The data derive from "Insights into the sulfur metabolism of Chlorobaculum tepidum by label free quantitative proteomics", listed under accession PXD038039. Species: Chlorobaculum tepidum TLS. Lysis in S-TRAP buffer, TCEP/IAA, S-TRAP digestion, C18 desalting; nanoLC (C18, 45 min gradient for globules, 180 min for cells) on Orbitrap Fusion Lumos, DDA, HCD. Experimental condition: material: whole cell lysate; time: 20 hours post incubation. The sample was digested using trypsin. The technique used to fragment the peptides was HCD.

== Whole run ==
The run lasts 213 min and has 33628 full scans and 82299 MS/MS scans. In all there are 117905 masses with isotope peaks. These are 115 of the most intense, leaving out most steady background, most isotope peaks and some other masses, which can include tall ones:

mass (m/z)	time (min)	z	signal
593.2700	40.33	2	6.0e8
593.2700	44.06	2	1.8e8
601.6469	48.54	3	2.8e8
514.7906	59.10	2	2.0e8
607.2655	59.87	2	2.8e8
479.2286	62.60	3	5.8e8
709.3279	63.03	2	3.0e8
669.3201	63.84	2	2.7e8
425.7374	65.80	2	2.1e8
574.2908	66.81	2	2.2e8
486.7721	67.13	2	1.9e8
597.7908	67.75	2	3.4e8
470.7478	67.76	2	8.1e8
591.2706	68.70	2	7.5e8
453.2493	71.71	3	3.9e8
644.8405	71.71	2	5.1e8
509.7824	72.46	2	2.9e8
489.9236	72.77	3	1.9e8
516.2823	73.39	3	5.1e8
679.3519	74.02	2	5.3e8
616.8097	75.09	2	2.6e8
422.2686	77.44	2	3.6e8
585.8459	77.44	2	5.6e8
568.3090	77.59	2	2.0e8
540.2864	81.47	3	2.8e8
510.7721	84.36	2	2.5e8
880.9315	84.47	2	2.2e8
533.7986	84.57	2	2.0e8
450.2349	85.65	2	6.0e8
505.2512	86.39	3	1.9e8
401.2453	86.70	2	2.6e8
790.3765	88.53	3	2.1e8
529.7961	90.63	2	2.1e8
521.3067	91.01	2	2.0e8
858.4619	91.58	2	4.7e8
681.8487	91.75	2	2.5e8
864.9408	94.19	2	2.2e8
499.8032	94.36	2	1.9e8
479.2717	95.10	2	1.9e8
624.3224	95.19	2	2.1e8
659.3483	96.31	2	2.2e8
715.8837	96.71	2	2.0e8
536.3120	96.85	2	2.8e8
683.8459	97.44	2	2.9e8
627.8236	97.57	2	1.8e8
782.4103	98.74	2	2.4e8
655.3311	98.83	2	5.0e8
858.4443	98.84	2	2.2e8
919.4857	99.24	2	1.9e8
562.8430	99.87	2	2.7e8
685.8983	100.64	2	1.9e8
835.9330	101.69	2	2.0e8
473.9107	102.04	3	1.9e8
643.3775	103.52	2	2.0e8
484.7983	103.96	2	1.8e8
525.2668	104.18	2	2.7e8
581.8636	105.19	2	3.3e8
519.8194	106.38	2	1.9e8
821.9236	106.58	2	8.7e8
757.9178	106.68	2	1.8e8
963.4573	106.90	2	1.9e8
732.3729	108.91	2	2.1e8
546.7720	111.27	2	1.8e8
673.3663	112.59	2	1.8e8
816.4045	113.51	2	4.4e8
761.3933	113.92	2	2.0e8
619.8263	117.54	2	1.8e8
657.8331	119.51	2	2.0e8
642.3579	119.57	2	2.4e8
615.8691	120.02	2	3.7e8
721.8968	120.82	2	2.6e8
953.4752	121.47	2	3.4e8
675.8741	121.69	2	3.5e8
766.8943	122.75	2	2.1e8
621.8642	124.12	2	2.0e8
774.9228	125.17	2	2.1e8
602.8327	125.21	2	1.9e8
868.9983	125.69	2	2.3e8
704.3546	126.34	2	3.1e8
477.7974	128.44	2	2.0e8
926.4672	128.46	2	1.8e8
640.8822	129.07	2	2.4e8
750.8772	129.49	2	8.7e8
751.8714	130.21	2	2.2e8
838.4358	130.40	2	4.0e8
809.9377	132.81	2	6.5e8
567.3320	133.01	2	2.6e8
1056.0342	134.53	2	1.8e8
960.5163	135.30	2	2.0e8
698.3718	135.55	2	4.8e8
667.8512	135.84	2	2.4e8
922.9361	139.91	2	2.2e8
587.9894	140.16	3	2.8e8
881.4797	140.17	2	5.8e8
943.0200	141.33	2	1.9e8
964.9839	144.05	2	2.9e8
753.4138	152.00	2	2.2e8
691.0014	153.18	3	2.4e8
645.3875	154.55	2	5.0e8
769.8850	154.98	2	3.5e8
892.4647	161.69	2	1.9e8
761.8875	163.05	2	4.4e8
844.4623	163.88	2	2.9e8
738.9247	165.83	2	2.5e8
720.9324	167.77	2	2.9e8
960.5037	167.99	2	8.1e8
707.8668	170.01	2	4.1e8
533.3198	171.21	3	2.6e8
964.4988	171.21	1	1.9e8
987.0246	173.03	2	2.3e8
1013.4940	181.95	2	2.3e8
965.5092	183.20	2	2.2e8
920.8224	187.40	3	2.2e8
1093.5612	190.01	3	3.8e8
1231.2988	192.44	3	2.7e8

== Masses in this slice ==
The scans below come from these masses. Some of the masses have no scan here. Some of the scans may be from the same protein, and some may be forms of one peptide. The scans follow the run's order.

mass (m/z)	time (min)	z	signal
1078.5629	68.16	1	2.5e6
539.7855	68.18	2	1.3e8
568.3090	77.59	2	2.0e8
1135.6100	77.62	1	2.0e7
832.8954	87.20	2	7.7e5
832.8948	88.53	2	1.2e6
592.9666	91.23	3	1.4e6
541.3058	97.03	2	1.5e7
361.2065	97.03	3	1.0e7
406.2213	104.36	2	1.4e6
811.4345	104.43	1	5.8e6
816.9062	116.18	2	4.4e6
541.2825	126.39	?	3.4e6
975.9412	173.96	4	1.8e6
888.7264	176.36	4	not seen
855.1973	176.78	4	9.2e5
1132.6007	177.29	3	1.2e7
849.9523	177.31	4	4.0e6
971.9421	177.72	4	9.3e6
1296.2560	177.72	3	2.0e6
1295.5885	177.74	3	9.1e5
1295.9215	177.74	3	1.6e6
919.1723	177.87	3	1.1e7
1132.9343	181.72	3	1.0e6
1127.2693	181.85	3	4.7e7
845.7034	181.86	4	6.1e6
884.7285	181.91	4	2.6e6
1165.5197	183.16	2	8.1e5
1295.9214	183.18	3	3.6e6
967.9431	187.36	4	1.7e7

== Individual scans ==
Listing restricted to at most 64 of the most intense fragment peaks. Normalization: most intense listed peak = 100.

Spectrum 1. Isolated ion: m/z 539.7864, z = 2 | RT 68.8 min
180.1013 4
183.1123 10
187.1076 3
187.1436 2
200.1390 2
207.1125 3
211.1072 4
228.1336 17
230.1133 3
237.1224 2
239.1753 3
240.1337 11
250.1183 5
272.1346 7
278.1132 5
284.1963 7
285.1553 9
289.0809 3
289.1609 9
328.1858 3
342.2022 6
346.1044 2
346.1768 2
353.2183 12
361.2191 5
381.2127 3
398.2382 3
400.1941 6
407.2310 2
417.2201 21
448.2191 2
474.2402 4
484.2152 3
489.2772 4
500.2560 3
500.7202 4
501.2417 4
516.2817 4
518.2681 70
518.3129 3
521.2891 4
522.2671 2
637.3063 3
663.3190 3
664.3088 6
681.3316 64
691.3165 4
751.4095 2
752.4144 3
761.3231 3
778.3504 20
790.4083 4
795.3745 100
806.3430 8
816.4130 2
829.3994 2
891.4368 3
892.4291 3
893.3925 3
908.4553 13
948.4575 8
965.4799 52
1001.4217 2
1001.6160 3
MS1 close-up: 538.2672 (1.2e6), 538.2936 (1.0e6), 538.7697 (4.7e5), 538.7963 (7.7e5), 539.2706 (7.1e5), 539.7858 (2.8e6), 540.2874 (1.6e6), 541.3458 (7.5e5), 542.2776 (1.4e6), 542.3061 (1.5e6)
Peaks accounted for:
| m/z | ion |
|---|---|
| 289.1609 | y2 |
| 417.2201 | y3 |
| 518.2681 | y4 |
| 681.3316 | y5 |
| 795.3745 | y6 |
| 908.4553 | y7 |
| 965.4799 | y8 |
| 284.1963 | b3 |
| 398.2382 | b4 |
| 790.4083 | b7 |
| 272.1346 | y2-NH3 |
| 400.1941 | y3-NH3 |
| 500.2560 | y4-H2O |
| 501.2417 | y4-NH3 |
| 663.3190 | y5-H2O |
| 664.3088 | y5-NH3 |
| 778.3504 | y6-NH3 |
| 891.4368 | y7-NH3 |
| 948.4575 | y8-NH3 |
| 474.2402 | y8-H2O²⁺ |
| 381.2127 | b4-NH3 |
| 200.1390 | int. LN-CO |
| 228.1336 | int. LN |
| 230.1133 | int. TQ |
| 250.1183 | int. NY-CO |
| 278.1132 | int. NY |
| 285.1553 | int. GLN |
| 448.2191 | int. GLNY |
Likeliest peptide: LGLNYTQNR
Reliability: 99%
From: Glutamate-1-semialdehyde 2,1-aminomutase (hemL, Q8KAQ7)

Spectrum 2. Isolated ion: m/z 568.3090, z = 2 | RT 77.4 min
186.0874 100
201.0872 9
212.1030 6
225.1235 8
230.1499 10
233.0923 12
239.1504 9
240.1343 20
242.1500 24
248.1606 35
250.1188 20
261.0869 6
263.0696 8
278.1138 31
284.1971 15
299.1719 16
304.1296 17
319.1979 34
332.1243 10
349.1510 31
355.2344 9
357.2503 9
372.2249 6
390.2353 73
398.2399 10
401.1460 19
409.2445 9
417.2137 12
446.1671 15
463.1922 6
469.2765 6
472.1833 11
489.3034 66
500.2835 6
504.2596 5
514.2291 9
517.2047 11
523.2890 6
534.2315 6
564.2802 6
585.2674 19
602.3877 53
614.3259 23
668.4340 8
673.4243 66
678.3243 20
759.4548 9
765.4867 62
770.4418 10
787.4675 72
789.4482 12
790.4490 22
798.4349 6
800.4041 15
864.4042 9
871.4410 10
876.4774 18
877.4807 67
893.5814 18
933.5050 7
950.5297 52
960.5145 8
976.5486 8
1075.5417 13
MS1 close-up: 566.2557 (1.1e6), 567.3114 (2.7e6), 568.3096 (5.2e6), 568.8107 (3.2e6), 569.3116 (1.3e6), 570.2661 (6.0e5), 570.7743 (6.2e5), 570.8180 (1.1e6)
Peaks accounted for:
| m/z | ion |
|---|---|
| 248.1606 | y2 |
| 319.1979 | y3 |
| 390.2353 | y4 |
| 489.3034 | y5 |
| 602.3877 | y6 |
| 673.4243 | y7 |
| 787.4675 | y8 |
| 950.5297 | y9 |
| 186.0874 | b2 |
| 349.1510 | b3 |
| 463.1922 | b4 |
| 534.2315 | b5 |
| 230.1499 | y2-H2O |
| 372.2249 | y4-H2O |
| 770.4418 | y8-NH3 |
| 933.5050 | y9-NH3 |
| 332.1243 | b3-NH3 |
| 446.1671 | b4-NH3 |
| 517.2047 | b5-NH3 |
| 242.1500 | int. VAA |
| 250.1188 | int. NY-CO |
| 278.1138 | int. NY |
| 284.1971 | int. ALV |
| 299.1719 | int. NAL |
| 355.2344 | int. ALVA |
| 398.2399 | int. NALV |
Likeliest peptide: ANYNALVAATK
Reliability: 99%
From: Glutamate-1-semialdehyde 2,1-aminomutase (hemL, Q8KAQ7)

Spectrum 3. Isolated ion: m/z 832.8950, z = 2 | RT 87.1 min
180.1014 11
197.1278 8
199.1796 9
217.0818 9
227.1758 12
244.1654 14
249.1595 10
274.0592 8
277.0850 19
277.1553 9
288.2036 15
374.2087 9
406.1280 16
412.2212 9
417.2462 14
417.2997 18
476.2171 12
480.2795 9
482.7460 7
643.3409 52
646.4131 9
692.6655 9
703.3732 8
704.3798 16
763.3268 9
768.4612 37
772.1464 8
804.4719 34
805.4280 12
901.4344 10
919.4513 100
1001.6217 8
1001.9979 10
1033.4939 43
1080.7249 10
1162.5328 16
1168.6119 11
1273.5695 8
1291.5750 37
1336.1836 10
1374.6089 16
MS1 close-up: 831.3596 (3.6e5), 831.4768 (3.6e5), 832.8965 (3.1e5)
Peaks accounted for:
| m/z | ion |
|---|---|
| 417.2462 | y3 |
| 643.3409 | y5 |
| 919.4513 | y7 |
| 1033.4939 | y8 |
| 1162.5328 | y9 |
| 1291.5750 | y10 |
| 227.1758 | b2 |
| 374.2087 | b3 |
| 901.4344 | y7-H2O |
| 1273.5695 | y10-H2O |
| 1374.6089 | y11-CH4SO |
| 199.1796 | a2 |
| 277.0850 | int. M[Oxidation]E |
| 406.1280 | int. M[Oxidation]EE |
Likeliest peptide: ILM[Oxidation]EENP[Oxidation]YPELER
Reliability: 70%
From: Glutamate-1-semialdehyde 2,1-aminomutase (hemL, Q8KAQ7), if the peptide is right

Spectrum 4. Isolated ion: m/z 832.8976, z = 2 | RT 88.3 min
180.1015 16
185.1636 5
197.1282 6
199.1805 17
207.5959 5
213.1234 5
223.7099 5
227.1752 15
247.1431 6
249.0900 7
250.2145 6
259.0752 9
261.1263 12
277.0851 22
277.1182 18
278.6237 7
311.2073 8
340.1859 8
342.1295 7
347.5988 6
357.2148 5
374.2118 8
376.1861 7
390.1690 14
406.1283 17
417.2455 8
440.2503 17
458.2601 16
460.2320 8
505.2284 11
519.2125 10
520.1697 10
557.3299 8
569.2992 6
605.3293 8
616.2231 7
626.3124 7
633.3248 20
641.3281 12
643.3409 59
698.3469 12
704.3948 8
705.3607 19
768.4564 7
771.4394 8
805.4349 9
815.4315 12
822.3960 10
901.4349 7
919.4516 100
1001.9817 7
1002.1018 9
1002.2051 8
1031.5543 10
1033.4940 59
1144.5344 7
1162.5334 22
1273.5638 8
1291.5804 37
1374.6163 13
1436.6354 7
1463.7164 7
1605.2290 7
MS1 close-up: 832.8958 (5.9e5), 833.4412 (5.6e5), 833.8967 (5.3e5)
Peaks accounted for:
| m/z | ion |
|---|---|
| 417.2455 | y3 |
| 643.3409 | y5 |
| 919.4516 | y7 |
| 460.2320 | y7²⁺ |
| 1033.4940 | y8 |
| 1162.5334 | y9 |
| 1291.5804 | y10 |
| 227.1752 | b2 |
| 374.2118 | b3 |
| 626.3124 | y5-NH3 |
| 901.4349 | y7-H2O |
| 1144.5344 | y9-H2O |
| 1273.5638 | y10-H2O |
| 1374.6163 | y11-CH4SO |
| 199.1805 | a2 |
| 249.0900 | int. M[Oxidation]E-CO |
| 259.0752 | int. M[Oxidation]E-H2O |
| 261.1263 | int. LM[Oxidation] |
| 277.0851 | int. M[Oxidation]E |
| 277.1182 | int. P[Oxidation]Y |
| 340.1859 | int. PEL |
| 390.1690 | int. LM[Oxidation]E |
| 406.1283 | int. M[Oxidation]EE |
| 519.2125 | int. LM[Oxidation]EE |
| 520.1697 | int. M[Oxidation]EEN |
Likeliest peptide: ILM[Oxidation]EENP[Oxidation]YPELER
Reliability: 60%
From: Glutamate-1-semialdehyde 2,1-aminomutase (hemL, Q8KAQ7), if the peptide is right

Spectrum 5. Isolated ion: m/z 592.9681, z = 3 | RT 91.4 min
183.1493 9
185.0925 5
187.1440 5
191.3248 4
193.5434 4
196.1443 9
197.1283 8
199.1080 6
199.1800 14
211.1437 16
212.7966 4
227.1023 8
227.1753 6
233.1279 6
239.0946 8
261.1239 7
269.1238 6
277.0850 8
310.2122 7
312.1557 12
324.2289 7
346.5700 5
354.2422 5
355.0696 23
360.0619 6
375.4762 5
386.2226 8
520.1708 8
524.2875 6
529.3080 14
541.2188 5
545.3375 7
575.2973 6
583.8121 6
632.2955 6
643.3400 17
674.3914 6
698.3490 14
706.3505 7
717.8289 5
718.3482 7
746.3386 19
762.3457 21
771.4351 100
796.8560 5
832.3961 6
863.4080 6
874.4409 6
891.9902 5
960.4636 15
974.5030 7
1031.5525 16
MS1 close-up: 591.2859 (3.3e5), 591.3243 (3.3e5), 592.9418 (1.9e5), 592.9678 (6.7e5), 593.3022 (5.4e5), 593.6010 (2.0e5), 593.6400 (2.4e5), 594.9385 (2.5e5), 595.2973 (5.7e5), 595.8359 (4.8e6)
Peaks accounted for:
| m/z | ion |
|---|---|
| 545.3375 | y4 |
| 771.4351 | y6 |
| 386.2226 | y6²⁺ |
| 1031.5525 | y8 |
| 832.3961 | y13²⁺ |
| 227.1753 | b2 |
| 632.2955 | b5 |
| 746.3386 | b6 |
| 310.2122 | b3-CH4SO |
| 199.1800 | a2 |
| 718.3482 | a6 |
| 520.1708 | int. M[Oxidation]EEN |
Likeliest peptide: ILM[Oxidation]EENPYPELERK
Reliability: 99%
From: Glutamate-1-semialdehyde 2,1-aminomutase (hemL, Q8KAQ7)

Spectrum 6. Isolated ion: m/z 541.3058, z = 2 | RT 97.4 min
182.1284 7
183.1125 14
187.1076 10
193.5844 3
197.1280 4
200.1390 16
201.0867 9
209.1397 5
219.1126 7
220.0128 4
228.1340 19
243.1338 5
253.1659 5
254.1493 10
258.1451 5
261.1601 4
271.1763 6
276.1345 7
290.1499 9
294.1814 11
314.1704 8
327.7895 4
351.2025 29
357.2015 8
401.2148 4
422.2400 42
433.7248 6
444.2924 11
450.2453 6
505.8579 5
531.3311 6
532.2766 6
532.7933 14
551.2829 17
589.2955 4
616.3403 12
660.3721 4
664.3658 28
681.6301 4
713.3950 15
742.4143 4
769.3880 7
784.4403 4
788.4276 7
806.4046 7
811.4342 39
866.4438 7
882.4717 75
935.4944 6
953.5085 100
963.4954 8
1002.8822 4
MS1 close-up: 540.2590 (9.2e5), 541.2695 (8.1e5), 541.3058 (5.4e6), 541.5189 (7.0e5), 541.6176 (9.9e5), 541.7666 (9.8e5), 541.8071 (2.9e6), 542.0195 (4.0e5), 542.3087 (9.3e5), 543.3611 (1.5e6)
Peaks accounted for:
| m/z | ion |
|---|---|
| 294.1814 | y2 |
| 351.2025 | y3 |
| 422.2400 | y4 |
| 551.2829 | y5 |
| 664.3658 | y6 |
| 811.4342 | y7 |
| 882.4717 | y8 |
| 953.5085 | y9 |
| 200.1390 | b2 |
| 271.1763 | b3 |
| 531.3311 | b5 |
| 660.3721 | b6 |
| 788.4276 | b8 |
| 935.4944 | b9 |
| 182.1284 | b2-H2O |
| 183.1125 | b2-NH3 |
| 253.1659 | b3-H2O |
| 254.1493 | b3-NH3 |
| 401.2148 | b4-NH3 |
| 713.3950 | b7-H2O |
| 357.2015 | b7-H2O²⁺ |
| 532.7933 | precursor-NH3²⁺ |
| 201.0867 | int. EA |
| 219.1126 | int. AF |
| 243.1338 | int. LE |
| 261.1601 | int. FL |
| 276.1345 | int. AGF |
| 290.1499 | int. AAF |
| 314.1704 | int. LEA |
Likeliest peptide: KAAFLEAGFK
Reliability: 99%
From: Glutamate-1-semialdehyde 2,1-aminomutase (hemL, Q8KAQ7)

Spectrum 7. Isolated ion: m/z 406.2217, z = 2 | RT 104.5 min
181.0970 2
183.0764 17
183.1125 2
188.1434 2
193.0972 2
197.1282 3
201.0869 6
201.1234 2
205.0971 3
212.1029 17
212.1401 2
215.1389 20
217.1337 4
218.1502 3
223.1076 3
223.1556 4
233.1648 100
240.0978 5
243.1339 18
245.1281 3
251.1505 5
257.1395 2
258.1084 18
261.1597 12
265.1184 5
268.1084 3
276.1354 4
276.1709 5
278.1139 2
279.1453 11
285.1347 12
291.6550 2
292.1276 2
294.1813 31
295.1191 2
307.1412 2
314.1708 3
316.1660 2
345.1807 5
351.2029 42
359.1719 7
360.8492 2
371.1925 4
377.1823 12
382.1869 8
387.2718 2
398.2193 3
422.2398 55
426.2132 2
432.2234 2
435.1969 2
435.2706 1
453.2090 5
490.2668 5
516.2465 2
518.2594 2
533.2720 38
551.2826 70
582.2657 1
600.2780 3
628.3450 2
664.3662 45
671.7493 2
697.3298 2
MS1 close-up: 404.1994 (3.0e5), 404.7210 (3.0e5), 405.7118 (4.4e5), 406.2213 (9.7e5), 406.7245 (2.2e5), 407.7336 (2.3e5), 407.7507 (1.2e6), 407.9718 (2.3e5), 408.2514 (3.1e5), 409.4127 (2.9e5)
Compared with scan 6, this peptide measures about 270.17 Da lighter. Shared peaks include scan 6's y2, y3, y4, y5 and y6. Shifted by that mass: that scan's b5 to 261.1597 (b2 here), b8 to 518.2594 (b5 here).
Peaks accounted for:
| m/z | ion |
|---|---|
| 294.1813 | y2 |
| 351.2029 | y3 |
| 422.2398 | y4 |
| 551.2826 | y5 |
| 664.3662 | y6 |
| 261.1597 | b2 |
| 518.2594 | b5 |
| 276.1709 | y2-H2O |
| 533.2720 | y5-H2O |
| 233.1648 | a2 |
| 490.2668 | a5 |
| 183.0764 | int. EA-H2O |
| 201.0869 | int. EA |
| 205.0971 | int. GF |
| 215.1389 | int. LE-CO |
| 240.0978 | int. EAG-H2O |
| 243.1339 | int. LE |
| 258.1084 | int. EAG |
| 276.1354 | int. AGF |
| 314.1708 | int. LEA |
| 371.1925 | int. LEAG |
Likeliest peptide: FLEAGFK
Reliability: 98%
From: Glutamate-1-semialdehyde 2,1-aminomutase (hemL, Q8KAQ7)

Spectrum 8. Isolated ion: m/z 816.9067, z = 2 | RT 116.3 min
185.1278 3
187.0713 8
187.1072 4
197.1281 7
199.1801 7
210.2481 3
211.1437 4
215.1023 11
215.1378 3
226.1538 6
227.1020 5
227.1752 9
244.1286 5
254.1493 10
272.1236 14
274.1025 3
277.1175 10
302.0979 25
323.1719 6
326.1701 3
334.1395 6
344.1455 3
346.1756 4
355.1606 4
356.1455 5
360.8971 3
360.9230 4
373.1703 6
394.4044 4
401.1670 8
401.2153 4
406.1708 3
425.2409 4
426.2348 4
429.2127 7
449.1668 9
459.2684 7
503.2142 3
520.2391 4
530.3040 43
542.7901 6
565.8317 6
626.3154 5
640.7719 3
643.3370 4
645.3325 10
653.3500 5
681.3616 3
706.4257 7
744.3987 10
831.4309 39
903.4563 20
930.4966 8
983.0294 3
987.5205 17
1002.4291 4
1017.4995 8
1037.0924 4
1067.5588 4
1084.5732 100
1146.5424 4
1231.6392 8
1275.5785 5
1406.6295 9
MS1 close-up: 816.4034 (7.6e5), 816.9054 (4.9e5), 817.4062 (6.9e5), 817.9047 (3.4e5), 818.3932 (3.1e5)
Peaks accounted for:
| m/z | ion |
|---|---|
| 459.2684 | y5 |
| 530.3040 | y6 |
| 645.3325 | y7 |
| 744.3987 | y8 |
| 831.4309 | y9 |
| 930.4966 | y10 |
| 987.5205 | y11 |
| 1084.5732 | y12 |
| 542.7901 | y12²⁺ |
| 1231.6392 | y13 |
| 215.1023 | b2 |
| 272.1236 | b3 |
| 401.1670 | b4 |
| 187.1072 | a2 |
| 244.1286 | a3 |
| 373.1703 | a4 |
| 187.0713 | int. GE |
| 254.1493 | int. PGV |
| 277.1175 | int. EF |
| 302.0979 | int. DGE |
| 334.1395 | int. GEF |
| 401.2153 | int. FPGV |
| 449.1668 | int. DGEF |
Likeliest peptide: VDGEFPGVSVDAGGGLR at M+1
Reliability: 90%
From: Bacteriochlorophyll a protein (fmoA, Q46393)

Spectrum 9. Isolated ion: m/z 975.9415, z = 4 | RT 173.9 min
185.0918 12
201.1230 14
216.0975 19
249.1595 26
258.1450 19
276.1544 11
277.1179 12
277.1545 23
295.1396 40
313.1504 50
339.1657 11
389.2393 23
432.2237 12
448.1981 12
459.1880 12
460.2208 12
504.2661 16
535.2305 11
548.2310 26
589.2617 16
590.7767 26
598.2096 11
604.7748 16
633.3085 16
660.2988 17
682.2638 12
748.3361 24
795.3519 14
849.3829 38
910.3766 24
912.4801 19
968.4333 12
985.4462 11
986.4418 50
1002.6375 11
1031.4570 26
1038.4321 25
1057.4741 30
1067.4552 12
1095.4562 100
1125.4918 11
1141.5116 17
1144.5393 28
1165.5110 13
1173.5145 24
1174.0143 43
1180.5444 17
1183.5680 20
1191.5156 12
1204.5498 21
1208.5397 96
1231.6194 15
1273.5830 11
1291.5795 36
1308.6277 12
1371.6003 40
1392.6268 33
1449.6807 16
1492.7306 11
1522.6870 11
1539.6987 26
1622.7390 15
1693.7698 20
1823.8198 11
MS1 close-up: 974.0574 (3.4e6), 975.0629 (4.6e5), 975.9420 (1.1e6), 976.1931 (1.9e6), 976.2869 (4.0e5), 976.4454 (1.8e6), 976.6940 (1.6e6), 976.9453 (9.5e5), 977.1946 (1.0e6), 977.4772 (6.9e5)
Peaks accounted for:
| m/z | ion |
|---|---|
| 276.1544 | y2 |
| 389.2393 | y3 |
| 504.2661 | y4 |
| 633.3085 | y5 |
| 748.3361 | y6 |
| 849.3829 | y7 |
| 986.4418 | y8 |
| 1057.4741 | y9 |
| 1204.5498 | y10 |
| 1291.5795 | y11 |
| 1392.6268 | y12 |
| 1539.6987 | y13 |
| 1173.5145 | y20²⁺ |
| 448.1981 | b3 |
| 535.2305 | b4 |
| 682.2638 | b5 |
| 795.3519 | b6 |
| 910.3766 | b7 |
| 1038.4321 | b8 |
| 1095.4562 | b9 |
| 548.2310 | b9²⁺ |
| 1208.5397 | b10 |
| 604.7748 | b10²⁺ |
| 1371.6003 | b11 |
| 258.1450 | y2-H2O |
| 968.4333 | y8-H2O |
| 1622.7390 | y14-CH4SO |
| 1693.7698 | y15-CH4SO |
| 1141.5116 | y20-CH4SO²⁺ |
| 1031.4570 | b9-CH4SO |
| 1144.5393 | b10-CH4SO |
| 1191.5156 | b10-NH3 |
| 1067.4552 | a9 |
| 1180.5444 | a10 |
| 185.0918 | int. PS |
| 216.0975 | int. SQ |
| 249.1595 | int. IY-CO |
| 277.1179 | int. FE |
| 277.1545 | int. IY |
| 295.1396 | int. PSQ-H2O |
| 313.1504 | int. PSQ |
| 460.2208 | int. PSQF |
| 589.2617 | int. PSQFE |
| 660.2988 | int. PSQFEA |
| 1174.0143 | y20²⁺ 13C |
Likeliest peptide: YFHSM[Oxidation]LDQGIYLAPSQFEAM[Oxidation]FTSFAHTDEDLEK
Reliability: 99%
From: Glutamate-1-semialdehyde 2,1-aminomutase (hemL, Q8KAQ7)

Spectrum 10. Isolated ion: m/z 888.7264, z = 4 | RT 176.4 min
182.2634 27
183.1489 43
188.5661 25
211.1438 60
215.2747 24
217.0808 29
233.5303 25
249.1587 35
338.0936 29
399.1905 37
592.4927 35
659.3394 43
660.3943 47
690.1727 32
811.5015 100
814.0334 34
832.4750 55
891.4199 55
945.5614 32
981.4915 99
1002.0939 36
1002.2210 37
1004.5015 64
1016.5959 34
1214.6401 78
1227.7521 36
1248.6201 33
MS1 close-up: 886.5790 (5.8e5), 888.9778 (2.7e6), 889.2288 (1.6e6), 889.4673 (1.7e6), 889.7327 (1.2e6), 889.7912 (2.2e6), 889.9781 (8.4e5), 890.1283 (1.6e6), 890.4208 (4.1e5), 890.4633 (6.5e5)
Peaks accounted for:
| m/z | ion |
|---|---|
| 660.3943 | y6 |
| 832.4750 | y8 |
| 945.5614 | y9 |
| 1016.5959 | y10 |
| 399.1905 | b6²⁺ |
| 981.4915 | b8 |
| 659.3394 | b12-H2O²⁺ |
Likeliest peptide: RHIM[Oxidation]ENIAPLGSVYQAGTLSGNPLALTAGLETLK
Reliability: 60%
From: Glutamate-1-semialdehyde 2,1-aminomutase (hemL, Q8KAQ7), if the peptide is right

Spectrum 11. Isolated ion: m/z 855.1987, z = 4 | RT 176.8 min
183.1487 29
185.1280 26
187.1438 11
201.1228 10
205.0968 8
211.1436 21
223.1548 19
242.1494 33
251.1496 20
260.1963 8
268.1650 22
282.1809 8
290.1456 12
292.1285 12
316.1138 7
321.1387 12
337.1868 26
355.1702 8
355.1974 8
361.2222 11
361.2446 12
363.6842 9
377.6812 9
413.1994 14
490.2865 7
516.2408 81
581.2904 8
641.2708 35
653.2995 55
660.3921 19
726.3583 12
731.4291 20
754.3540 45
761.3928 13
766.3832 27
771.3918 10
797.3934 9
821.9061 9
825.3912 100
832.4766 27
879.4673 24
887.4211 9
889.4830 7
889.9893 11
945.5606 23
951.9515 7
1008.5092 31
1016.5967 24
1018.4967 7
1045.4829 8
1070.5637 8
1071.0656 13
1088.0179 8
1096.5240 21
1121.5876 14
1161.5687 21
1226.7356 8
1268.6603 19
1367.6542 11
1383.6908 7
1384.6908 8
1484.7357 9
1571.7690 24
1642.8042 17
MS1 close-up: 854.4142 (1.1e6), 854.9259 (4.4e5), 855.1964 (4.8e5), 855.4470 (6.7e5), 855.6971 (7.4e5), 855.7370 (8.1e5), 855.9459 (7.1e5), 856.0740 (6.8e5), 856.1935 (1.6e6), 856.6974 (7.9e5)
Peaks accounted for: -
Likeliest peptide: no reliable match

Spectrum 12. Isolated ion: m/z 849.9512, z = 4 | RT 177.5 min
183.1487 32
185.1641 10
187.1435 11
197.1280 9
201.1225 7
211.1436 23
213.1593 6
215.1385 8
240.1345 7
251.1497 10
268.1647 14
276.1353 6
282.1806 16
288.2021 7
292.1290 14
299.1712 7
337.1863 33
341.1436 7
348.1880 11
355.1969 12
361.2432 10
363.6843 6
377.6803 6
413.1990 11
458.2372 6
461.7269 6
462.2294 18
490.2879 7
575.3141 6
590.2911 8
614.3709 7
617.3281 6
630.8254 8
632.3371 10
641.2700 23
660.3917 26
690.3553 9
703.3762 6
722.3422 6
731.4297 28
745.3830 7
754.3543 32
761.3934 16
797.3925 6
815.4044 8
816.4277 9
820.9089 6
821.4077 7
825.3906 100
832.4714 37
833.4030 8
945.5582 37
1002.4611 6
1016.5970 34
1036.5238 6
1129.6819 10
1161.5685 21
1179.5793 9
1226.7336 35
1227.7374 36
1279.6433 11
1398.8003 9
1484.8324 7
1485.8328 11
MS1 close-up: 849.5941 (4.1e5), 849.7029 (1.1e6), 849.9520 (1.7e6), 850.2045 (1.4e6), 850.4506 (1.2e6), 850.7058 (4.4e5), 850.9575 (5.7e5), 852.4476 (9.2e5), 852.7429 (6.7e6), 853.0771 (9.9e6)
Peaks accounted for:
| m/z | ion |
|---|---|
| 361.2432 | y3 |
| 490.2879 | y4 |
| 660.3917 | y6 |
| 731.4297 | y7 |
| 832.4714 | y8 |
| 945.5582 | y9 |
| 1016.5970 | y10 |
| 1129.6819 | y11 |
| 1226.7336 | y12 |
| 1484.8324 | y15 |
| 251.1497 | b2 |
| 641.2700 | b5 |
| 754.3543 | b6 |
| 377.6803 | b6²⁺ |
| 825.3906 | b7 |
| 413.1990 | b7²⁺ |
| 461.7269 | b8²⁺ |
| 1179.5793 | b11 |
| 590.2911 | b11²⁺ |
| 820.9089 | b15²⁺ |
| 690.3553 | b6-CH4SO |
| 761.3934 | b7-CH4SO |
| 1161.5685 | b11-H2O |
| 630.8254 | b12-H2O²⁺ |
| 797.3925 | a7 |
| 183.1487 | int. PL-CO |
| 187.1435 | int. TL-CO |
| 197.1280 | int. TL-H2O |
| 201.1225 | int. LS |
| 211.1436 | int. PL |
| 215.1385 | int. TL |
| 268.1647 | int. PLG |
| 282.1806 | int. IAP |
| 292.1290 | int. YQ |
| 299.1712 | int. NIA |
| 355.1969 | int. PLGS |
| 617.3281 | int. PLGSVY |
| 462.2294 | b8²⁺ 13C |
| 821.4077 | b15²⁺ 13C |
| 1227.7374 | y12 13C |
| 1485.8328 | y15 13C |
Likeliest peptide: HIM[Oxidation]ENIAPLGSVYQAGTLSGNPLALTAGLETLK at M+1
Reliability: 90%
Other possibilities: HIM[Oxidation]ENIAPLGSVYQAGTLSGN[Deamidated]PLALTAGLETLK [5%]
The extra dalton could be deamidation or an isotope peak.
From: Glutamate-1-semialdehyde 2,1-aminomutase (hemL, Q8KAQ7)

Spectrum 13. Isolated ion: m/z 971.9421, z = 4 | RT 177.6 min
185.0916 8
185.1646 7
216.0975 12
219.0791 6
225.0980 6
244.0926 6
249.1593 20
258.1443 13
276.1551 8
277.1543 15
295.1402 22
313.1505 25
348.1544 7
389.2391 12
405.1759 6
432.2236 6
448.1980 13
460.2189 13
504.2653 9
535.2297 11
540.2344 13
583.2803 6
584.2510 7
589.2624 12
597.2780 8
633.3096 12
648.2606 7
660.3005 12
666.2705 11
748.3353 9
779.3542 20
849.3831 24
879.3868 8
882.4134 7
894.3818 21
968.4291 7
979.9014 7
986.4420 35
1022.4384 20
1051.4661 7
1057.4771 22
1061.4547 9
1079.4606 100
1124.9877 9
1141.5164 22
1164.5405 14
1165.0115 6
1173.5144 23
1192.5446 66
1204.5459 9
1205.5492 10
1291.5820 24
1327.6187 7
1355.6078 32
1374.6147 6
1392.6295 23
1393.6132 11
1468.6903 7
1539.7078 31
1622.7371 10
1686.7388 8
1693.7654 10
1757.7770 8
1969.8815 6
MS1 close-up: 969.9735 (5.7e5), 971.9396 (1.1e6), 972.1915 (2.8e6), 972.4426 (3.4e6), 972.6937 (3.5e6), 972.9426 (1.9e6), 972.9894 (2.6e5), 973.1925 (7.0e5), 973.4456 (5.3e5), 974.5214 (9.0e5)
Relative to scan 9, the neutral mass is about 16.00 Da lighter. The peaks in common include that scan's y5, y6, y7, y8, y9, y10, y11 and y12. Shifted by that mass: scan 9's b5 to 666.2705, b6 to 779.3542, b7 to 894.3818, b8 to 1022.4384, b9 to 1079.4606.
Peaks accounted for:
| m/z | ion |
|---|---|
| 276.1551 | y2 |
| 389.2391 | y3 |
| 504.2653 | y4 |
| 633.3096 | y5 |
| 748.3353 | y6 |
| 849.3831 | y7 |
| 986.4420 | y8 |
| 1057.4771 | y9 |
| 1204.5459 | y10 |
| 1291.5820 | y11 |
| 1392.6295 | y12 |
| 1686.7388 | y14 |
| 1757.7770 | y15 |
| 879.3868 | y15²⁺ |
| 1124.9877 | y19²⁺ |
| 448.1980 | b3 |
| 535.2297 | b4 |
| 666.2705 | b5 |
| 779.3542 | b6 |
| 894.3818 | b7 |
| 1022.4384 | b8 |
| 1079.4606 | b9 |
| 540.2344 | b9²⁺ |
| 1192.5446 | b10 |
| 1355.6078 | b11 |
| 1468.6903 | b12 |
| 258.1443 | y2-H2O |
| 968.4291 | y8-H2O |
| 1374.6147 | y12-H2O |
| 1622.7371 | y14-CH4SO |
| 1693.7654 | y15-CH4SO |
| 1969.8815 | y17-CH4SO |
| 648.2606 | b5-H2O |
| 1061.4547 | b9-H2O |
| 1165.0115 | b20-NH3²⁺ |
| 1051.4661 | a9 |
| 1327.6187 | a11 |
| 185.0916 | int. PS |
| 216.0975 | int. SQ |
| 219.0791 | int. SM |
| 225.0980 | int. HS |
| 244.0926 | int. DQ |
| 249.1593 | int. IY-CO |
| 277.1543 | int. IY |
| 295.1402 | int. PSQ-H2O |
| 313.1505 | int. PSQ |
| 348.1544 | int. FEA |
| 405.1759 | int. QFE |
| 460.2189 | int. PSQF |
| 589.2624 | int. PSQFE |
| 660.3005 | int. PSQFEA |
| 1205.5492 | y10 13C |
Likeliest peptide: YFHSMLDQGIYLAPSQFEAM[Oxidation]FTSFAHTDEDLEK
Reliability: 99%
From: Glutamate-1-semialdehyde 2,1-aminomutase (hemL, Q8KAQ7)

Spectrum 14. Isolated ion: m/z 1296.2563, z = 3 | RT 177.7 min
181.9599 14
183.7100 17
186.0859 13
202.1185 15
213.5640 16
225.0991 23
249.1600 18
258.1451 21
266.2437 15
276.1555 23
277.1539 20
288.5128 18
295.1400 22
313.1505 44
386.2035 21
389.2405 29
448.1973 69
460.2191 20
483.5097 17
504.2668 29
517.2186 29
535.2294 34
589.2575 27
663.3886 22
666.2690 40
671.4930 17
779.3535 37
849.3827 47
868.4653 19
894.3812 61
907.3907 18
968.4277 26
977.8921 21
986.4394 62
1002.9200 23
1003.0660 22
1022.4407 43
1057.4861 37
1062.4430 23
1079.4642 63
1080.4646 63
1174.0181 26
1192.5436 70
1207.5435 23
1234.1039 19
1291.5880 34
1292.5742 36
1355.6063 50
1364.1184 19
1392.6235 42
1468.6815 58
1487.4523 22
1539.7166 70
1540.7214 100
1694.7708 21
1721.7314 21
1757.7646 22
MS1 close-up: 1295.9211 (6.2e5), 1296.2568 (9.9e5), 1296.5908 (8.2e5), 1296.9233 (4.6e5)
Peaks accounted for:
| m/z | ion |
|---|---|
| 276.1555 | y2 |
| 389.2405 | y3 |
| 504.2668 | y4 |
| 849.3827 | y7 |
| 986.4394 | y8 |
| 1057.4861 | y9 |
| 1291.5880 | y11 |
| 1392.6235 | y12 |
| 1757.7646 | y15 |
| 448.1973 | b3 |
| 535.2294 | b4 |
| 666.2690 | b5 |
| 779.3535 | b6 |
| 894.3812 | b7 |
| 1022.4407 | b8 |
| 1079.4642 | b9 |
| 1192.5436 | b10 |
| 1355.6063 | b11 |
| 1468.6815 | b12 |
| 1539.7166 | b13 |
| 258.1451 | y2-H2O |
| 968.4277 | y8-H2O |
| 517.2186 | b4-H2O |
| 1062.4430 | b9-NH3 |
| 186.0859 | int. QG |
| 225.0991 | int. HS |
| 249.1600 | int. IY-CO |
| 277.1539 | int. IY |
| 295.1400 | int. PSQ-H2O |
| 313.1505 | int. PSQ |
| 460.2191 | int. PSQF |
| 589.2575 | int. PSQFE |
| 1080.4646 | b9 13C |
| 1540.7214 | b13 13C |
Likeliest peptide: YFHSMLDQGIYLAPSQFEAM[Oxidation]FTSFAHTDEDLEK at M+2
Reliability: 95%
From: Glutamate-1-semialdehyde 2,1-aminomutase (hemL, Q8KAQ7)

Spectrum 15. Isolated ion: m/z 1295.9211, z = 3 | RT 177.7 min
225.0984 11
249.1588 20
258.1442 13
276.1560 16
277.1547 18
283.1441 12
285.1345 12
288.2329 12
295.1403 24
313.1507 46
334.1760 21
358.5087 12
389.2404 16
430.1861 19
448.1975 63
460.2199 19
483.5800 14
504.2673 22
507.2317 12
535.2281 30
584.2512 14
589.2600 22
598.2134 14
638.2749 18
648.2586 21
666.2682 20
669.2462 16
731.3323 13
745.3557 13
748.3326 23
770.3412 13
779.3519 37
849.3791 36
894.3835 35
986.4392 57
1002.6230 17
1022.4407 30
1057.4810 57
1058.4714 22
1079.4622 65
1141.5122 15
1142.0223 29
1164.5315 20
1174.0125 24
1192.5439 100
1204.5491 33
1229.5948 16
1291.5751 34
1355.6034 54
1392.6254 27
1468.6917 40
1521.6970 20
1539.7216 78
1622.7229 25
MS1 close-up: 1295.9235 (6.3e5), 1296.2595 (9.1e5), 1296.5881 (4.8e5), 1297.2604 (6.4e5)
Peaks accounted for:
| m/z | ion |
|---|---|
| 276.1560 | y2 |
| 389.2404 | y3 |
| 504.2673 | y4 |
| 748.3326 | y6 |
| 849.3791 | y7 |
| 986.4392 | y8 |
| 1057.4810 | y9 |
| 1204.5491 | y10 |
| 1291.5751 | y11 |
| 1392.6254 | y12 |
| 770.3412 | y13²⁺ |
| 448.1975 | b3 |
| 535.2281 | b4 |
| 666.2682 | b5 |
| 779.3519 | b6 |
| 894.3835 | b7 |
| 1022.4407 | b8 |
| 1079.4622 | b9 |
| 1192.5439 | b10 |
| 1355.6034 | b11 |
| 1468.6917 | b12 |
| 1539.7216 | b13 |
| 258.1442 | y2-H2O |
| 1622.7229 | y14-CH4SO |
| 430.1861 | b3-H2O |
| 648.2586 | b5-H2O |
| 1521.6970 | b13-H2O |
| 1164.5315 | b20-H2O²⁺ |
| 283.1441 | a2 |
| 507.2317 | a4 |
| 638.2749 | a5 |
| 225.0984 | int. HS |
| 249.1588 | int. IY-CO |
| 277.1547 | int. IY |
| 285.1345 | int. FH |
| 295.1403 | int. PSQ-H2O |
| 313.1507 | int. PSQ |
| 334.1760 | int. GIY |
| 460.2199 | int. PSQF |
| 589.2600 | int. PSQFE |
Likeliest peptide: YFHSMLDQGIYLAPSQFEAM[Oxidation]FTSFAHTDEDLEK at M+1
Reliability: 90%
Other possibilities: YFHSMLDQGIYLAPSQ[Deamidated]FEAM[Oxidation]FTSFAHTDEDLEK [5%]
The extra dalton could be deamidation or an isotope peak.
From: Glutamate-1-semialdehyde 2,1-aminomutase (hemL, Q8KAQ7)

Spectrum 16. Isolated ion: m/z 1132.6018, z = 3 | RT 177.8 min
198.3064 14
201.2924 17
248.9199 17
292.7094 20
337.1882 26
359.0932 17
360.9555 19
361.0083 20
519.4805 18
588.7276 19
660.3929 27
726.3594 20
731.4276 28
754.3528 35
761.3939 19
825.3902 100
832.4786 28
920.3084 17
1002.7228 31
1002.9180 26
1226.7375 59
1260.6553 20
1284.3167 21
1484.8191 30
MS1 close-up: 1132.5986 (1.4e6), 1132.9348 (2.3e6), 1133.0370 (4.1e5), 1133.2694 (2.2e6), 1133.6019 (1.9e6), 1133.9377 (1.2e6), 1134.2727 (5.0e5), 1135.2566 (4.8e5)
Peaks accounted for:
| m/z | ion |
|---|---|
| 660.3929 | y6 |
| 731.4276 | y7 |
| 832.4786 | y8 |
| 1226.7375 | y12 |
| 1484.8191 | y15 |
| 754.3528 | b6 |
| 825.3902 | b7 |
| 761.3939 | b7-CH4SO |
| 1260.6553 | b12-H2O |
| 726.3594 | a6 |
Likeliest peptide: HIM[Oxidation]ENIAPLGSVYQAGTLSGNPLALTAGLETLK
Reliability: 60%
From: Glutamate-1-semialdehyde 2,1-aminomutase (hemL, Q8KAQ7), if the peptide is right

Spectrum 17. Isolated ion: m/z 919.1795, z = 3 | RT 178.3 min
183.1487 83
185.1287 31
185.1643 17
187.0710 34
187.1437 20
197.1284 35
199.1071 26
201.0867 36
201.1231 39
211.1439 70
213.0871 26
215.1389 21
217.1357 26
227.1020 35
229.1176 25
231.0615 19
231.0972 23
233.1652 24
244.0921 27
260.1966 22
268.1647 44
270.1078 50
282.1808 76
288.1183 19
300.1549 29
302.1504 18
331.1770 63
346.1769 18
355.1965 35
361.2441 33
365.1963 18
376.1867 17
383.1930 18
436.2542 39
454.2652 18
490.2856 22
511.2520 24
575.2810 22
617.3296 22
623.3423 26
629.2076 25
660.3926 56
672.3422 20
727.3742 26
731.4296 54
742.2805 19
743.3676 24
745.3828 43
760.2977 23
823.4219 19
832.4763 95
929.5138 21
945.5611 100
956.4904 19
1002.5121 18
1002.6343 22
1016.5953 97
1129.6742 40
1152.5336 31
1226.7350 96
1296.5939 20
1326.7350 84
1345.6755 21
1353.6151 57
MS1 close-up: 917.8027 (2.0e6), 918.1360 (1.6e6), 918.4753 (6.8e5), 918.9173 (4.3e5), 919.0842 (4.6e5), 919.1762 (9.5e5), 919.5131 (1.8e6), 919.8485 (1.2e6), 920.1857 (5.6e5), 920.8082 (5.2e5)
Peaks accounted for:
| m/z | ion |
|---|---|
| 260.1966 | y2 |
| 361.2441 | y3 |
| 490.2856 | y4 |
| 660.3926 | y6 |
| 731.4296 | y7 |
| 832.4763 | y8 |
| 945.5611 | y9 |
| 1016.5953 | y10 |
| 1129.6742 | y11 |
| 1226.7350 | y12 |
| 185.1287 | b2 |
| 282.1808 | b3 |
| 929.5138 | b9 |
| 268.1647 | int. PLG |
| 300.1549 | int. GLE |
| 355.1965 | int. PLGS |
| 454.2652 | int. PLGSV |
| 617.3296 | int. PLGSVY |
Likeliest peptide: IAPLGSVYQAGTLSGNPLALTAGLETLK
Reliability: 90%
From: Glutamate-1-semialdehyde 2,1-aminomutase (hemL, Q8KAQ7)

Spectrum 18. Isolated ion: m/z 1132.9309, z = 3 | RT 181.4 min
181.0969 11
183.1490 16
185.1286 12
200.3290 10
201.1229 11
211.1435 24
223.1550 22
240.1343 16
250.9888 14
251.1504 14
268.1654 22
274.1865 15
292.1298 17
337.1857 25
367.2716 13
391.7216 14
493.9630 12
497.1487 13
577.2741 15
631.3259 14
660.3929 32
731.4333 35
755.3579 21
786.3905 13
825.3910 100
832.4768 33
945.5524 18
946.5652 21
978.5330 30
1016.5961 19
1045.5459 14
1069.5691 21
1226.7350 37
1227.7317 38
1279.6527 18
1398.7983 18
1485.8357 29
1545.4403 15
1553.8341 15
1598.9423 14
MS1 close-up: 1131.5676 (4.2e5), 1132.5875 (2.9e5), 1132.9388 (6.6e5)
Compared with scan 17, the neutral mass is about 641.25 Da heavier. Shared peaks include scan 17's y6, y7, y8, y9, y10 and y12.
Peaks accounted for:
| m/z | ion |
|---|---|
| 660.3929 | y6 |
| 731.4333 | y7 |
| 832.4768 | y8 |
| 945.5524 | y9 |
| 1016.5961 | y10 |
| 1226.7350 | y12 |
| 1398.7983 | y14 |
| 1485.8357 | y15 |
| 978.5330 | y20²⁺ |
| 251.1504 | b2 |
| 825.3910 | b7 |
| 577.2741 | b5-CH4SO |
| 223.1550 | a2 |
| 183.1490 | int. PL-CO |
| 185.1286 | int. IA |
| 201.1229 | int. LS |
| 211.1435 | int. PL |
| 268.1654 | int. PLG |
| 292.1298 | int. YQ |
| 1227.7317 | y12 13C |
Likeliest peptide: HIM[Oxidation]ENIAPLGSVYQAGTLSGN[Deamidated]PLALTAGLETLK
Reliability: 85%
From: Glutamate-1-semialdehyde 2,1-aminomutase (hemL, Q8KAQ7)

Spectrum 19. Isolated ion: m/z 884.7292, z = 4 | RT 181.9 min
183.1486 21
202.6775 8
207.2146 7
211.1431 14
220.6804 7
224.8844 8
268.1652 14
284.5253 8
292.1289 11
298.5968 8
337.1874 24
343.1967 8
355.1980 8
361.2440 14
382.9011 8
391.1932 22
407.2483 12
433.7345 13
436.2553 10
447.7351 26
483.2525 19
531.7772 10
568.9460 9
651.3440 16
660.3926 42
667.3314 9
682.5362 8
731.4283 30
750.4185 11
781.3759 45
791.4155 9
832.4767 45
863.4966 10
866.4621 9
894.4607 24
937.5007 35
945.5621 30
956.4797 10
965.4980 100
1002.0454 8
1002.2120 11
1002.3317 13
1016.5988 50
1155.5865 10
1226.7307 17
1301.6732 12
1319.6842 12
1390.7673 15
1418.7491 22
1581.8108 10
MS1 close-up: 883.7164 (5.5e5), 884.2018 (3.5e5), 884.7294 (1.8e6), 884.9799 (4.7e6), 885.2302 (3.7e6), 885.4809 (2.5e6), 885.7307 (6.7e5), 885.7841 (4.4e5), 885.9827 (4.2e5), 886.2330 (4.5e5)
Relative to scan 17, the neutral mass is about 780.37 Da heavier. Shared peaks include scan 17's y3, y6, y7, y8, y9, y10 and y12. Shifted by that mass: that scan's b2 to 965.4980 (b8 here).
Peaks accounted for:
| m/z | ion |
|---|---|
| 361.2440 | y3 |
| 660.3926 | y6 |
| 731.4283 | y7 |
| 832.4767 | y8 |
| 945.5621 | y9 |
| 1016.5988 | y10 |
| 1226.7307 | y12 |
| 407.2483 | b3 |
| 667.3314 | b5 |
| 781.3759 | b6 |
| 391.1932 | b6²⁺ |
| 894.4607 | b7 |
| 447.7351 | b7²⁺ |
| 965.4980 | b8 |
| 483.2525 | b8²⁺ |
| 531.7772 | b9²⁺ |
| 1319.6842 | b12 |
| 1418.7491 | b13 |
| 1581.8108 | b14 |
| 791.4155 | b14²⁺ |
| 1155.5865 | b22²⁺ |
| 1301.6732 | b12-H2O |
| 651.3440 | b12-H2O²⁺ |
| 866.4621 | a7 |
| 937.5007 | a8 |
| 1390.7673 | a13 |
| 183.1486 | int. PL-CO |
| 211.1431 | int. PL |
| 268.1652 | int. PLG |
| 292.1289 | int. YQ |
| 343.1967 | int. AGTL |
| 355.1980 | int. PLGS |
Likeliest peptide: RHIMENIAPLGSVYQAGTLSGNPLALTAGLETLK
Reliability: 90%
From: Glutamate-1-semialdehyde 2,1-aminomutase (hemL, Q8KAQ7)

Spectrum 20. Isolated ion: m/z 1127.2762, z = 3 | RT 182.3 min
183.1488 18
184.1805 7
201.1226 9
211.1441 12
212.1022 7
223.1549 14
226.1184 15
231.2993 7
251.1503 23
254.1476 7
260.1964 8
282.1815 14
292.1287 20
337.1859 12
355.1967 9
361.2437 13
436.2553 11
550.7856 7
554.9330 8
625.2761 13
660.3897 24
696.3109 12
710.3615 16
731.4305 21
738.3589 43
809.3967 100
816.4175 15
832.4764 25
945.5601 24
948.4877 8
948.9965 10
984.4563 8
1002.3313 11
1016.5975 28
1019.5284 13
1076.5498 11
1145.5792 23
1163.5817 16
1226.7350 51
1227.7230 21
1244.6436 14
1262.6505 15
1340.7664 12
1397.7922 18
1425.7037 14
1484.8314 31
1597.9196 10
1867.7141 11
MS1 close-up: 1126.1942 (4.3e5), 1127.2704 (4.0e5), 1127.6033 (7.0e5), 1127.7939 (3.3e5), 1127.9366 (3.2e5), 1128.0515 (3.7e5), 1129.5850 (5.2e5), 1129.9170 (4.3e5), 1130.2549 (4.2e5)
Against scan 19, the neutral mass is about 156.08 Da lighter. The peaks in common include that scan's y3, y6, y7, y8, y9, y10 and y12. Moved by the same mass: that scan's b12 to 1163.5817 (b11 here), b13 to 1262.6505 (b12 here), b14 to 1425.7037 (b13 here).
Peaks accounted for:
| m/z | ion |
|---|---|
| 260.1964 | y2 |
| 361.2437 | y3 |
| 660.3897 | y6 |
| 731.4305 | y7 |
| 832.4764 | y8 |
| 945.5601 | y9 |
| 1016.5975 | y10 |
| 1226.7350 | y12 |
| 1340.7664 | y13 |
| 1397.7922 | y14 |
| 1484.8314 | y15 |
| 1597.9196 | y16 |
| 251.1503 | b2 |
| 625.2761 | b5 |
| 738.3589 | b6 |
| 809.3967 | b7 |
| 1019.5284 | b9 |
| 1076.5498 | b10 |
| 1163.5817 | b11 |
| 1262.6505 | b12 |
| 1425.7037 | b13 |
| 948.4877 | b18²⁺ |
| 1145.5792 | b11-H2O |
| 1244.6436 | b12-H2O |
| 223.1549 | a2 |
| 710.3615 | a6 |
| 183.1488 | int. PL-CO |
| 201.1226 | int. LS |
| 211.1441 | int. PL |
| 212.1022 | int. NP |
| 282.1815 | int. IAP |
| 292.1287 | int. YQ |
| 355.1967 | int. PLGS |
| 948.9965 | b18²⁺ 13C |
Likeliest peptide: HIMENIAPLGSVYQAGTLSGNPLALTAGLETLK
Reliability: 90%
From: Glutamate-1-semialdehyde 2,1-aminomutase (hemL, Q8KAQ7)

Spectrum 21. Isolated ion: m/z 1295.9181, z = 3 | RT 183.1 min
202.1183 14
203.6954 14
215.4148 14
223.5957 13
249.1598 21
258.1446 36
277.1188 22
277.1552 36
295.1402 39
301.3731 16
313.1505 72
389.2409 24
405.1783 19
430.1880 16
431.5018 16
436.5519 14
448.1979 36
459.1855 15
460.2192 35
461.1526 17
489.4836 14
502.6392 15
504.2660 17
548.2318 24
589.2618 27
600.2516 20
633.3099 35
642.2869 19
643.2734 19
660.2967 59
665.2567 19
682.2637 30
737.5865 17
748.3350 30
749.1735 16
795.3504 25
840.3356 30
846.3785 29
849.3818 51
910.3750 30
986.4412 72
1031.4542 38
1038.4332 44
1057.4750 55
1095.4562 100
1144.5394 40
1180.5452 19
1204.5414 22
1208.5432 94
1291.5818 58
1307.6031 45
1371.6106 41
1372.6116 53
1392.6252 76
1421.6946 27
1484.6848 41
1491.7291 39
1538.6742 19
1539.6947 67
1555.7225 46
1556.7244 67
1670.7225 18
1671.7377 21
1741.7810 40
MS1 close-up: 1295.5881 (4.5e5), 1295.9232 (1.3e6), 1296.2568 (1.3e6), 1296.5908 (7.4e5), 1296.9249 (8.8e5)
Peaks accounted for:
| m/z | ion |
|---|---|
| 389.2409 | y3 |
| 504.2660 | y4 |
| 633.3099 | y5 |
| 748.3350 | y6 |
| 849.3818 | y7 |
| 986.4412 | y8 |
| 1057.4750 | y9 |
| 1204.5414 | y10 |
| 1291.5818 | y11 |
| 1392.6252 | y12 |
| 1539.6947 | y13 |
| 1670.7225 | y14 |
| 1741.7810 | y15 |
| 448.1979 | b3 |
| 682.2637 | b5 |
| 795.3504 | b6 |
| 910.3750 | b7 |
| 1038.4332 | b8 |
| 1095.4562 | b9 |
| 548.2318 | b9²⁺ |
| 1208.5432 | b10 |
| 1371.6106 | b11 |
| 1484.6848 | b12 |
| 1555.7225 | b13 |
| 258.1446 | y2-H2O |
| 430.1880 | b3-H2O |
| 846.3785 | b7-CH4SO |
| 1031.4542 | b9-CH4SO |
| 1144.5394 | b10-CH4SO |
| 1307.6031 | b11-CH4SO |
| 1491.7291 | b13-CH4SO |
| 1180.5452 | a10 |
| 249.1598 | int. IY-CO |
| 277.1188 | int. FE |
| 277.1552 | int. IY |
| 295.1402 | int. PSQ-H2O |
| 313.1505 | int. PSQ |
| 405.1783 | int. QFE |
| 460.2192 | int. PSQF |
| 461.1526 | int. TDED |
| 589.2618 | int. PSQFE |
| 660.2967 | int. PSQFEA |
| 1372.6116 | b11 13C |
| 1556.7244 | b13 13C |
| 1671.7377 | y14 13C |
Likeliest peptide: YFHSM[Oxidation]LDQGIYLAPSQFEAMFTSFAHTDEDLEK at M+1
Reliability: 90%
Other possibilities: YFHSM[Oxidation]LDQGIYLAPSQ[Deamidated]FEAMFTSFAHTDEDLEK [5%]
The extra dalton could be deamidation or an isotope peak.
From: Glutamate-1-semialdehyde 2,1-aminomutase (hemL, Q8KAQ7)

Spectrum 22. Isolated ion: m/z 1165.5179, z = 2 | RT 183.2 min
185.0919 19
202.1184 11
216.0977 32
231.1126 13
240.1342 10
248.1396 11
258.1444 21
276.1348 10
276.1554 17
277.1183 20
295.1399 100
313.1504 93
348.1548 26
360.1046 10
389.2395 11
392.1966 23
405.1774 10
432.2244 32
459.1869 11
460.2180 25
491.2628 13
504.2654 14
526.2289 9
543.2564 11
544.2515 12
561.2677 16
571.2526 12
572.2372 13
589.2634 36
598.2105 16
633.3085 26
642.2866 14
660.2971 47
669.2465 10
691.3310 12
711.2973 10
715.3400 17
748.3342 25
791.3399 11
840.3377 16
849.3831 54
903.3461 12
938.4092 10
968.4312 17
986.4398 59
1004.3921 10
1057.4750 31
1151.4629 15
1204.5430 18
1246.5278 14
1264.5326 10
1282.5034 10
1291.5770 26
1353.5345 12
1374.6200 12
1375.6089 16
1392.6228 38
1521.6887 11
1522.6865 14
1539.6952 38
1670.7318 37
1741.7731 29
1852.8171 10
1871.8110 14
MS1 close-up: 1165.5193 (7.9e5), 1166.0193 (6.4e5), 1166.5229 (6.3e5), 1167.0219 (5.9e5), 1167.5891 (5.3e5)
Relative to scan 13, the neutral mass is about 1554.72 Da lighter. Recurring here: scan 13's y5, y6, y7, y8, y9, y10, y11 and y12.
Peaks accounted for:
| m/z | ion |
|---|---|
| 276.1554 | y2 |
| 389.2395 | y3 |
| 504.2654 | y4 |
| 633.3085 | y5 |
| 748.3342 | y6 |
| 849.3831 | y7 |
| 986.4398 | y8 |
| 1057.4750 | y9 |
| 1204.5430 | y10 |
| 1291.5770 | y11 |
| 1392.6228 | y12 |
| 1539.6952 | y13 |
| 1670.7318 | y14 |
| 1741.7731 | y15 |
| 185.0919 | b2 |
| 313.1504 | b3 |
| 460.2180 | b4 |
| 589.2634 | b5 |
| 660.2971 | b6 |
| 791.3399 | b7 |
| 938.4092 | b8 |
| 258.1444 | y2-H2O |
| 968.4312 | y8-H2O |
| 1374.6200 | y12-H2O |
| 1375.6089 | y12-NH3 |
| 1521.6887 | y13-H2O |
| 1852.8171 | y16-H2O |
| 295.1399 | b3-H2O |
| 571.2526 | b5-H2O |
| 572.2372 | b5-NH3 |
| 642.2866 | b6-H2O |
| 432.2244 | a4 |
| 561.2677 | a5 |
| 216.0977 | int. SQ |
| 248.1396 | int. QF-CO |
| 276.1348 | int. QF |
| 277.1183 | int. FE |
| 348.1548 | int. FEA |
| 360.1046 | int. DED |
| 405.1774 | int. QFE |
| 1522.6865 | y13-H2O 13C |
Likeliest peptide: PSQFEAMFTSFAHTDEDLEK
Reliability: 75%
Other possibilities: SPQFEAMFTSFAHTDEDLEK [20%]
The peaks leave doubt about the order of one residue pair.
From: Glutamate-1-semialdehyde 2,1-aminomutase (hemL, Q8KAQ7), if the peptide is right

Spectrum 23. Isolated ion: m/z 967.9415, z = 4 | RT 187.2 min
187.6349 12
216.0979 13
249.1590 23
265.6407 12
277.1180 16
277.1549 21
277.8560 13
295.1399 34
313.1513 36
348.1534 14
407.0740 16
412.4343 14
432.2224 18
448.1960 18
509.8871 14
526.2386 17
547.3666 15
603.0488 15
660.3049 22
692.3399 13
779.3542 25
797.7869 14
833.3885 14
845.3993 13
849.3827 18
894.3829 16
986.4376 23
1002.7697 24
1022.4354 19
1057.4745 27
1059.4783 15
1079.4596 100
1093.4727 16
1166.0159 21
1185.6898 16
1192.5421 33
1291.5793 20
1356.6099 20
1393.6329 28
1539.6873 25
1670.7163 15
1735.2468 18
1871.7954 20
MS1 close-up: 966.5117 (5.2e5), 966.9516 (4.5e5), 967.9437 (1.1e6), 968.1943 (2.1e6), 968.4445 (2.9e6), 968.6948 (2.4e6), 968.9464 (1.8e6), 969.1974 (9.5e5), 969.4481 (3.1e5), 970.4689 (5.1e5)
Relative to scan 13, this peptide measures about 16.00 Da lighter. The peaks in common include that scan's b7, b8, b9, b10, y7, y8, y9 and y11. Shifted by that mass: that scan's y14 to 1670.7163.
Peaks accounted for:
| m/z | ion |
|---|---|
| 849.3827 | y7 |
| 986.4376 | y8 |
| 1057.4745 | y9 |
| 1291.5793 | y11 |
| 1539.6873 | y13 |
| 1670.7163 | y14 |
| 448.1960 | b3 |
| 779.3542 | b6 |
| 894.3829 | b7 |
| 1022.4354 | b8 |
| 1079.4596 | b9 |
| 1192.5421 | b10 |
| 295.1399 | int. PSQ-H2O |
| 313.1513 | int. PSQ |
| 348.1534 | int. FEA |
Likeliest peptide: YFHSMLDQGIYLAPSQFEAMFTSFAHTDEDLEK
Reliability: 90%
From: Glutamate-1-semialdehyde 2,1-aminomutase (hemL, Q8KAQ7)

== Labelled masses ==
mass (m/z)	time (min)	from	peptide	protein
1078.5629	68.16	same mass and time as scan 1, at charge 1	LGLNYTQNR	hemL
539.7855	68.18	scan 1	LGLNYTQNR	hemL
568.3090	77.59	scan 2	ANYNALVAATK	hemL
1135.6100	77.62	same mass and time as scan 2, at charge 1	ANYNALVAATK	hemL
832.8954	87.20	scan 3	ILM[Oxidation]EENP[Oxidation]YPELER (uncertain)	hemL, if the peptide is right
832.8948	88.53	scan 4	ILM[Oxidation]EENP[Oxidation]YPELER (uncertain)	hemL, if the peptide is right
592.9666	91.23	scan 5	ILM[Oxidation]EENPYPELERK	hemL
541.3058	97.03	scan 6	KAAFLEAGFK	hemL
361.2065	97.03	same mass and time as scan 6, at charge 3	KAAFLEAGFK	hemL
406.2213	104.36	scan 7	FLEAGFK	hemL
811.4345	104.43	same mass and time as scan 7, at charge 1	FLEAGFK	hemL
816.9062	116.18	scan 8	VDGEFPGVSVDAGGGLR at M+1	fmoA
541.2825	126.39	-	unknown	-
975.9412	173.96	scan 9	YFHSM[Oxidation]LDQGIYLAPSQFEAM[Oxidation]FTSFAHTDEDLEK	hemL
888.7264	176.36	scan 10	RHIM[Oxidation]ENIAPLGSVYQAGTLSGNPLALTAGLETLK (uncertain)	hemL, if the peptide is right
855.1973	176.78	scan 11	unknown	-
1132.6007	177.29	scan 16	HIM[Oxidation]ENIAPLGSVYQAGTLSGNPLALTAGLETLK (uncertain)	hemL, if the peptide is right
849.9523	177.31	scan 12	HIM[Oxidation]ENIAPLGSVYQAGTLSGNPLALTAGLETLK at M+1	hemL
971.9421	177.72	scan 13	YFHSMLDQGIYLAPSQFEAM[Oxidation]FTSFAHTDEDLEK	hemL
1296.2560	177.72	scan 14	YFHSMLDQGIYLAPSQFEAM[Oxidation]FTSFAHTDEDLEK at M+2	hemL
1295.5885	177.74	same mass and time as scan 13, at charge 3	YFHSMLDQGIYLAPSQFEAM[Oxidation]FTSFAHTDEDLEK	hemL
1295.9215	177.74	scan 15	YFHSMLDQGIYLAPSQFEAM[Oxidation]FTSFAHTDEDLEK at M+1	hemL
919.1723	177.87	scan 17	IAPLGSVYQAGTLSGNPLALTAGLETLK	hemL
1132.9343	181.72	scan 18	HIM[Oxidation]ENIAPLGSVYQAGTLSGN[Deamidated]PLALTAGLETLK	hemL
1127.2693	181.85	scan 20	HIMENIAPLGSVYQAGTLSGNPLALTAGLETLK	hemL
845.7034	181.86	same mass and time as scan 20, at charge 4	HIMENIAPLGSVYQAGTLSGNPLALTAGLETLK	hemL
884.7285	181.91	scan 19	RHIMENIAPLGSVYQAGTLSGNPLALTAGLETLK	hemL
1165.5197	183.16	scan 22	PSQFEAMFTSFAHTDEDLEK (uncertain)	hemL, if the peptide is right
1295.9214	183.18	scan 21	YFHSM[Oxidation]LDQGIYLAPSQFEAMFTSFAHTDEDLEK at M+1	hemL
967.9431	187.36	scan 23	YFHSMLDQGIYLAPSQFEAMFTSFAHTDEDLEK	hemL

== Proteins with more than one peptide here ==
- Scans 1, 2, 5, 6, 7, 9, 12, 13, 14, 15, 17, 18, 19, 20, 21 and 23: 9 peptides of Glutamate-1-semialdehyde 2,1-aminomutase (hemL, Q8KAQ7). These scans cover residues 284-340, 346-354, 385-417 and 421-431 of its 431 residues. Scans 3, 4, 10, 16 and 22 may belong here too.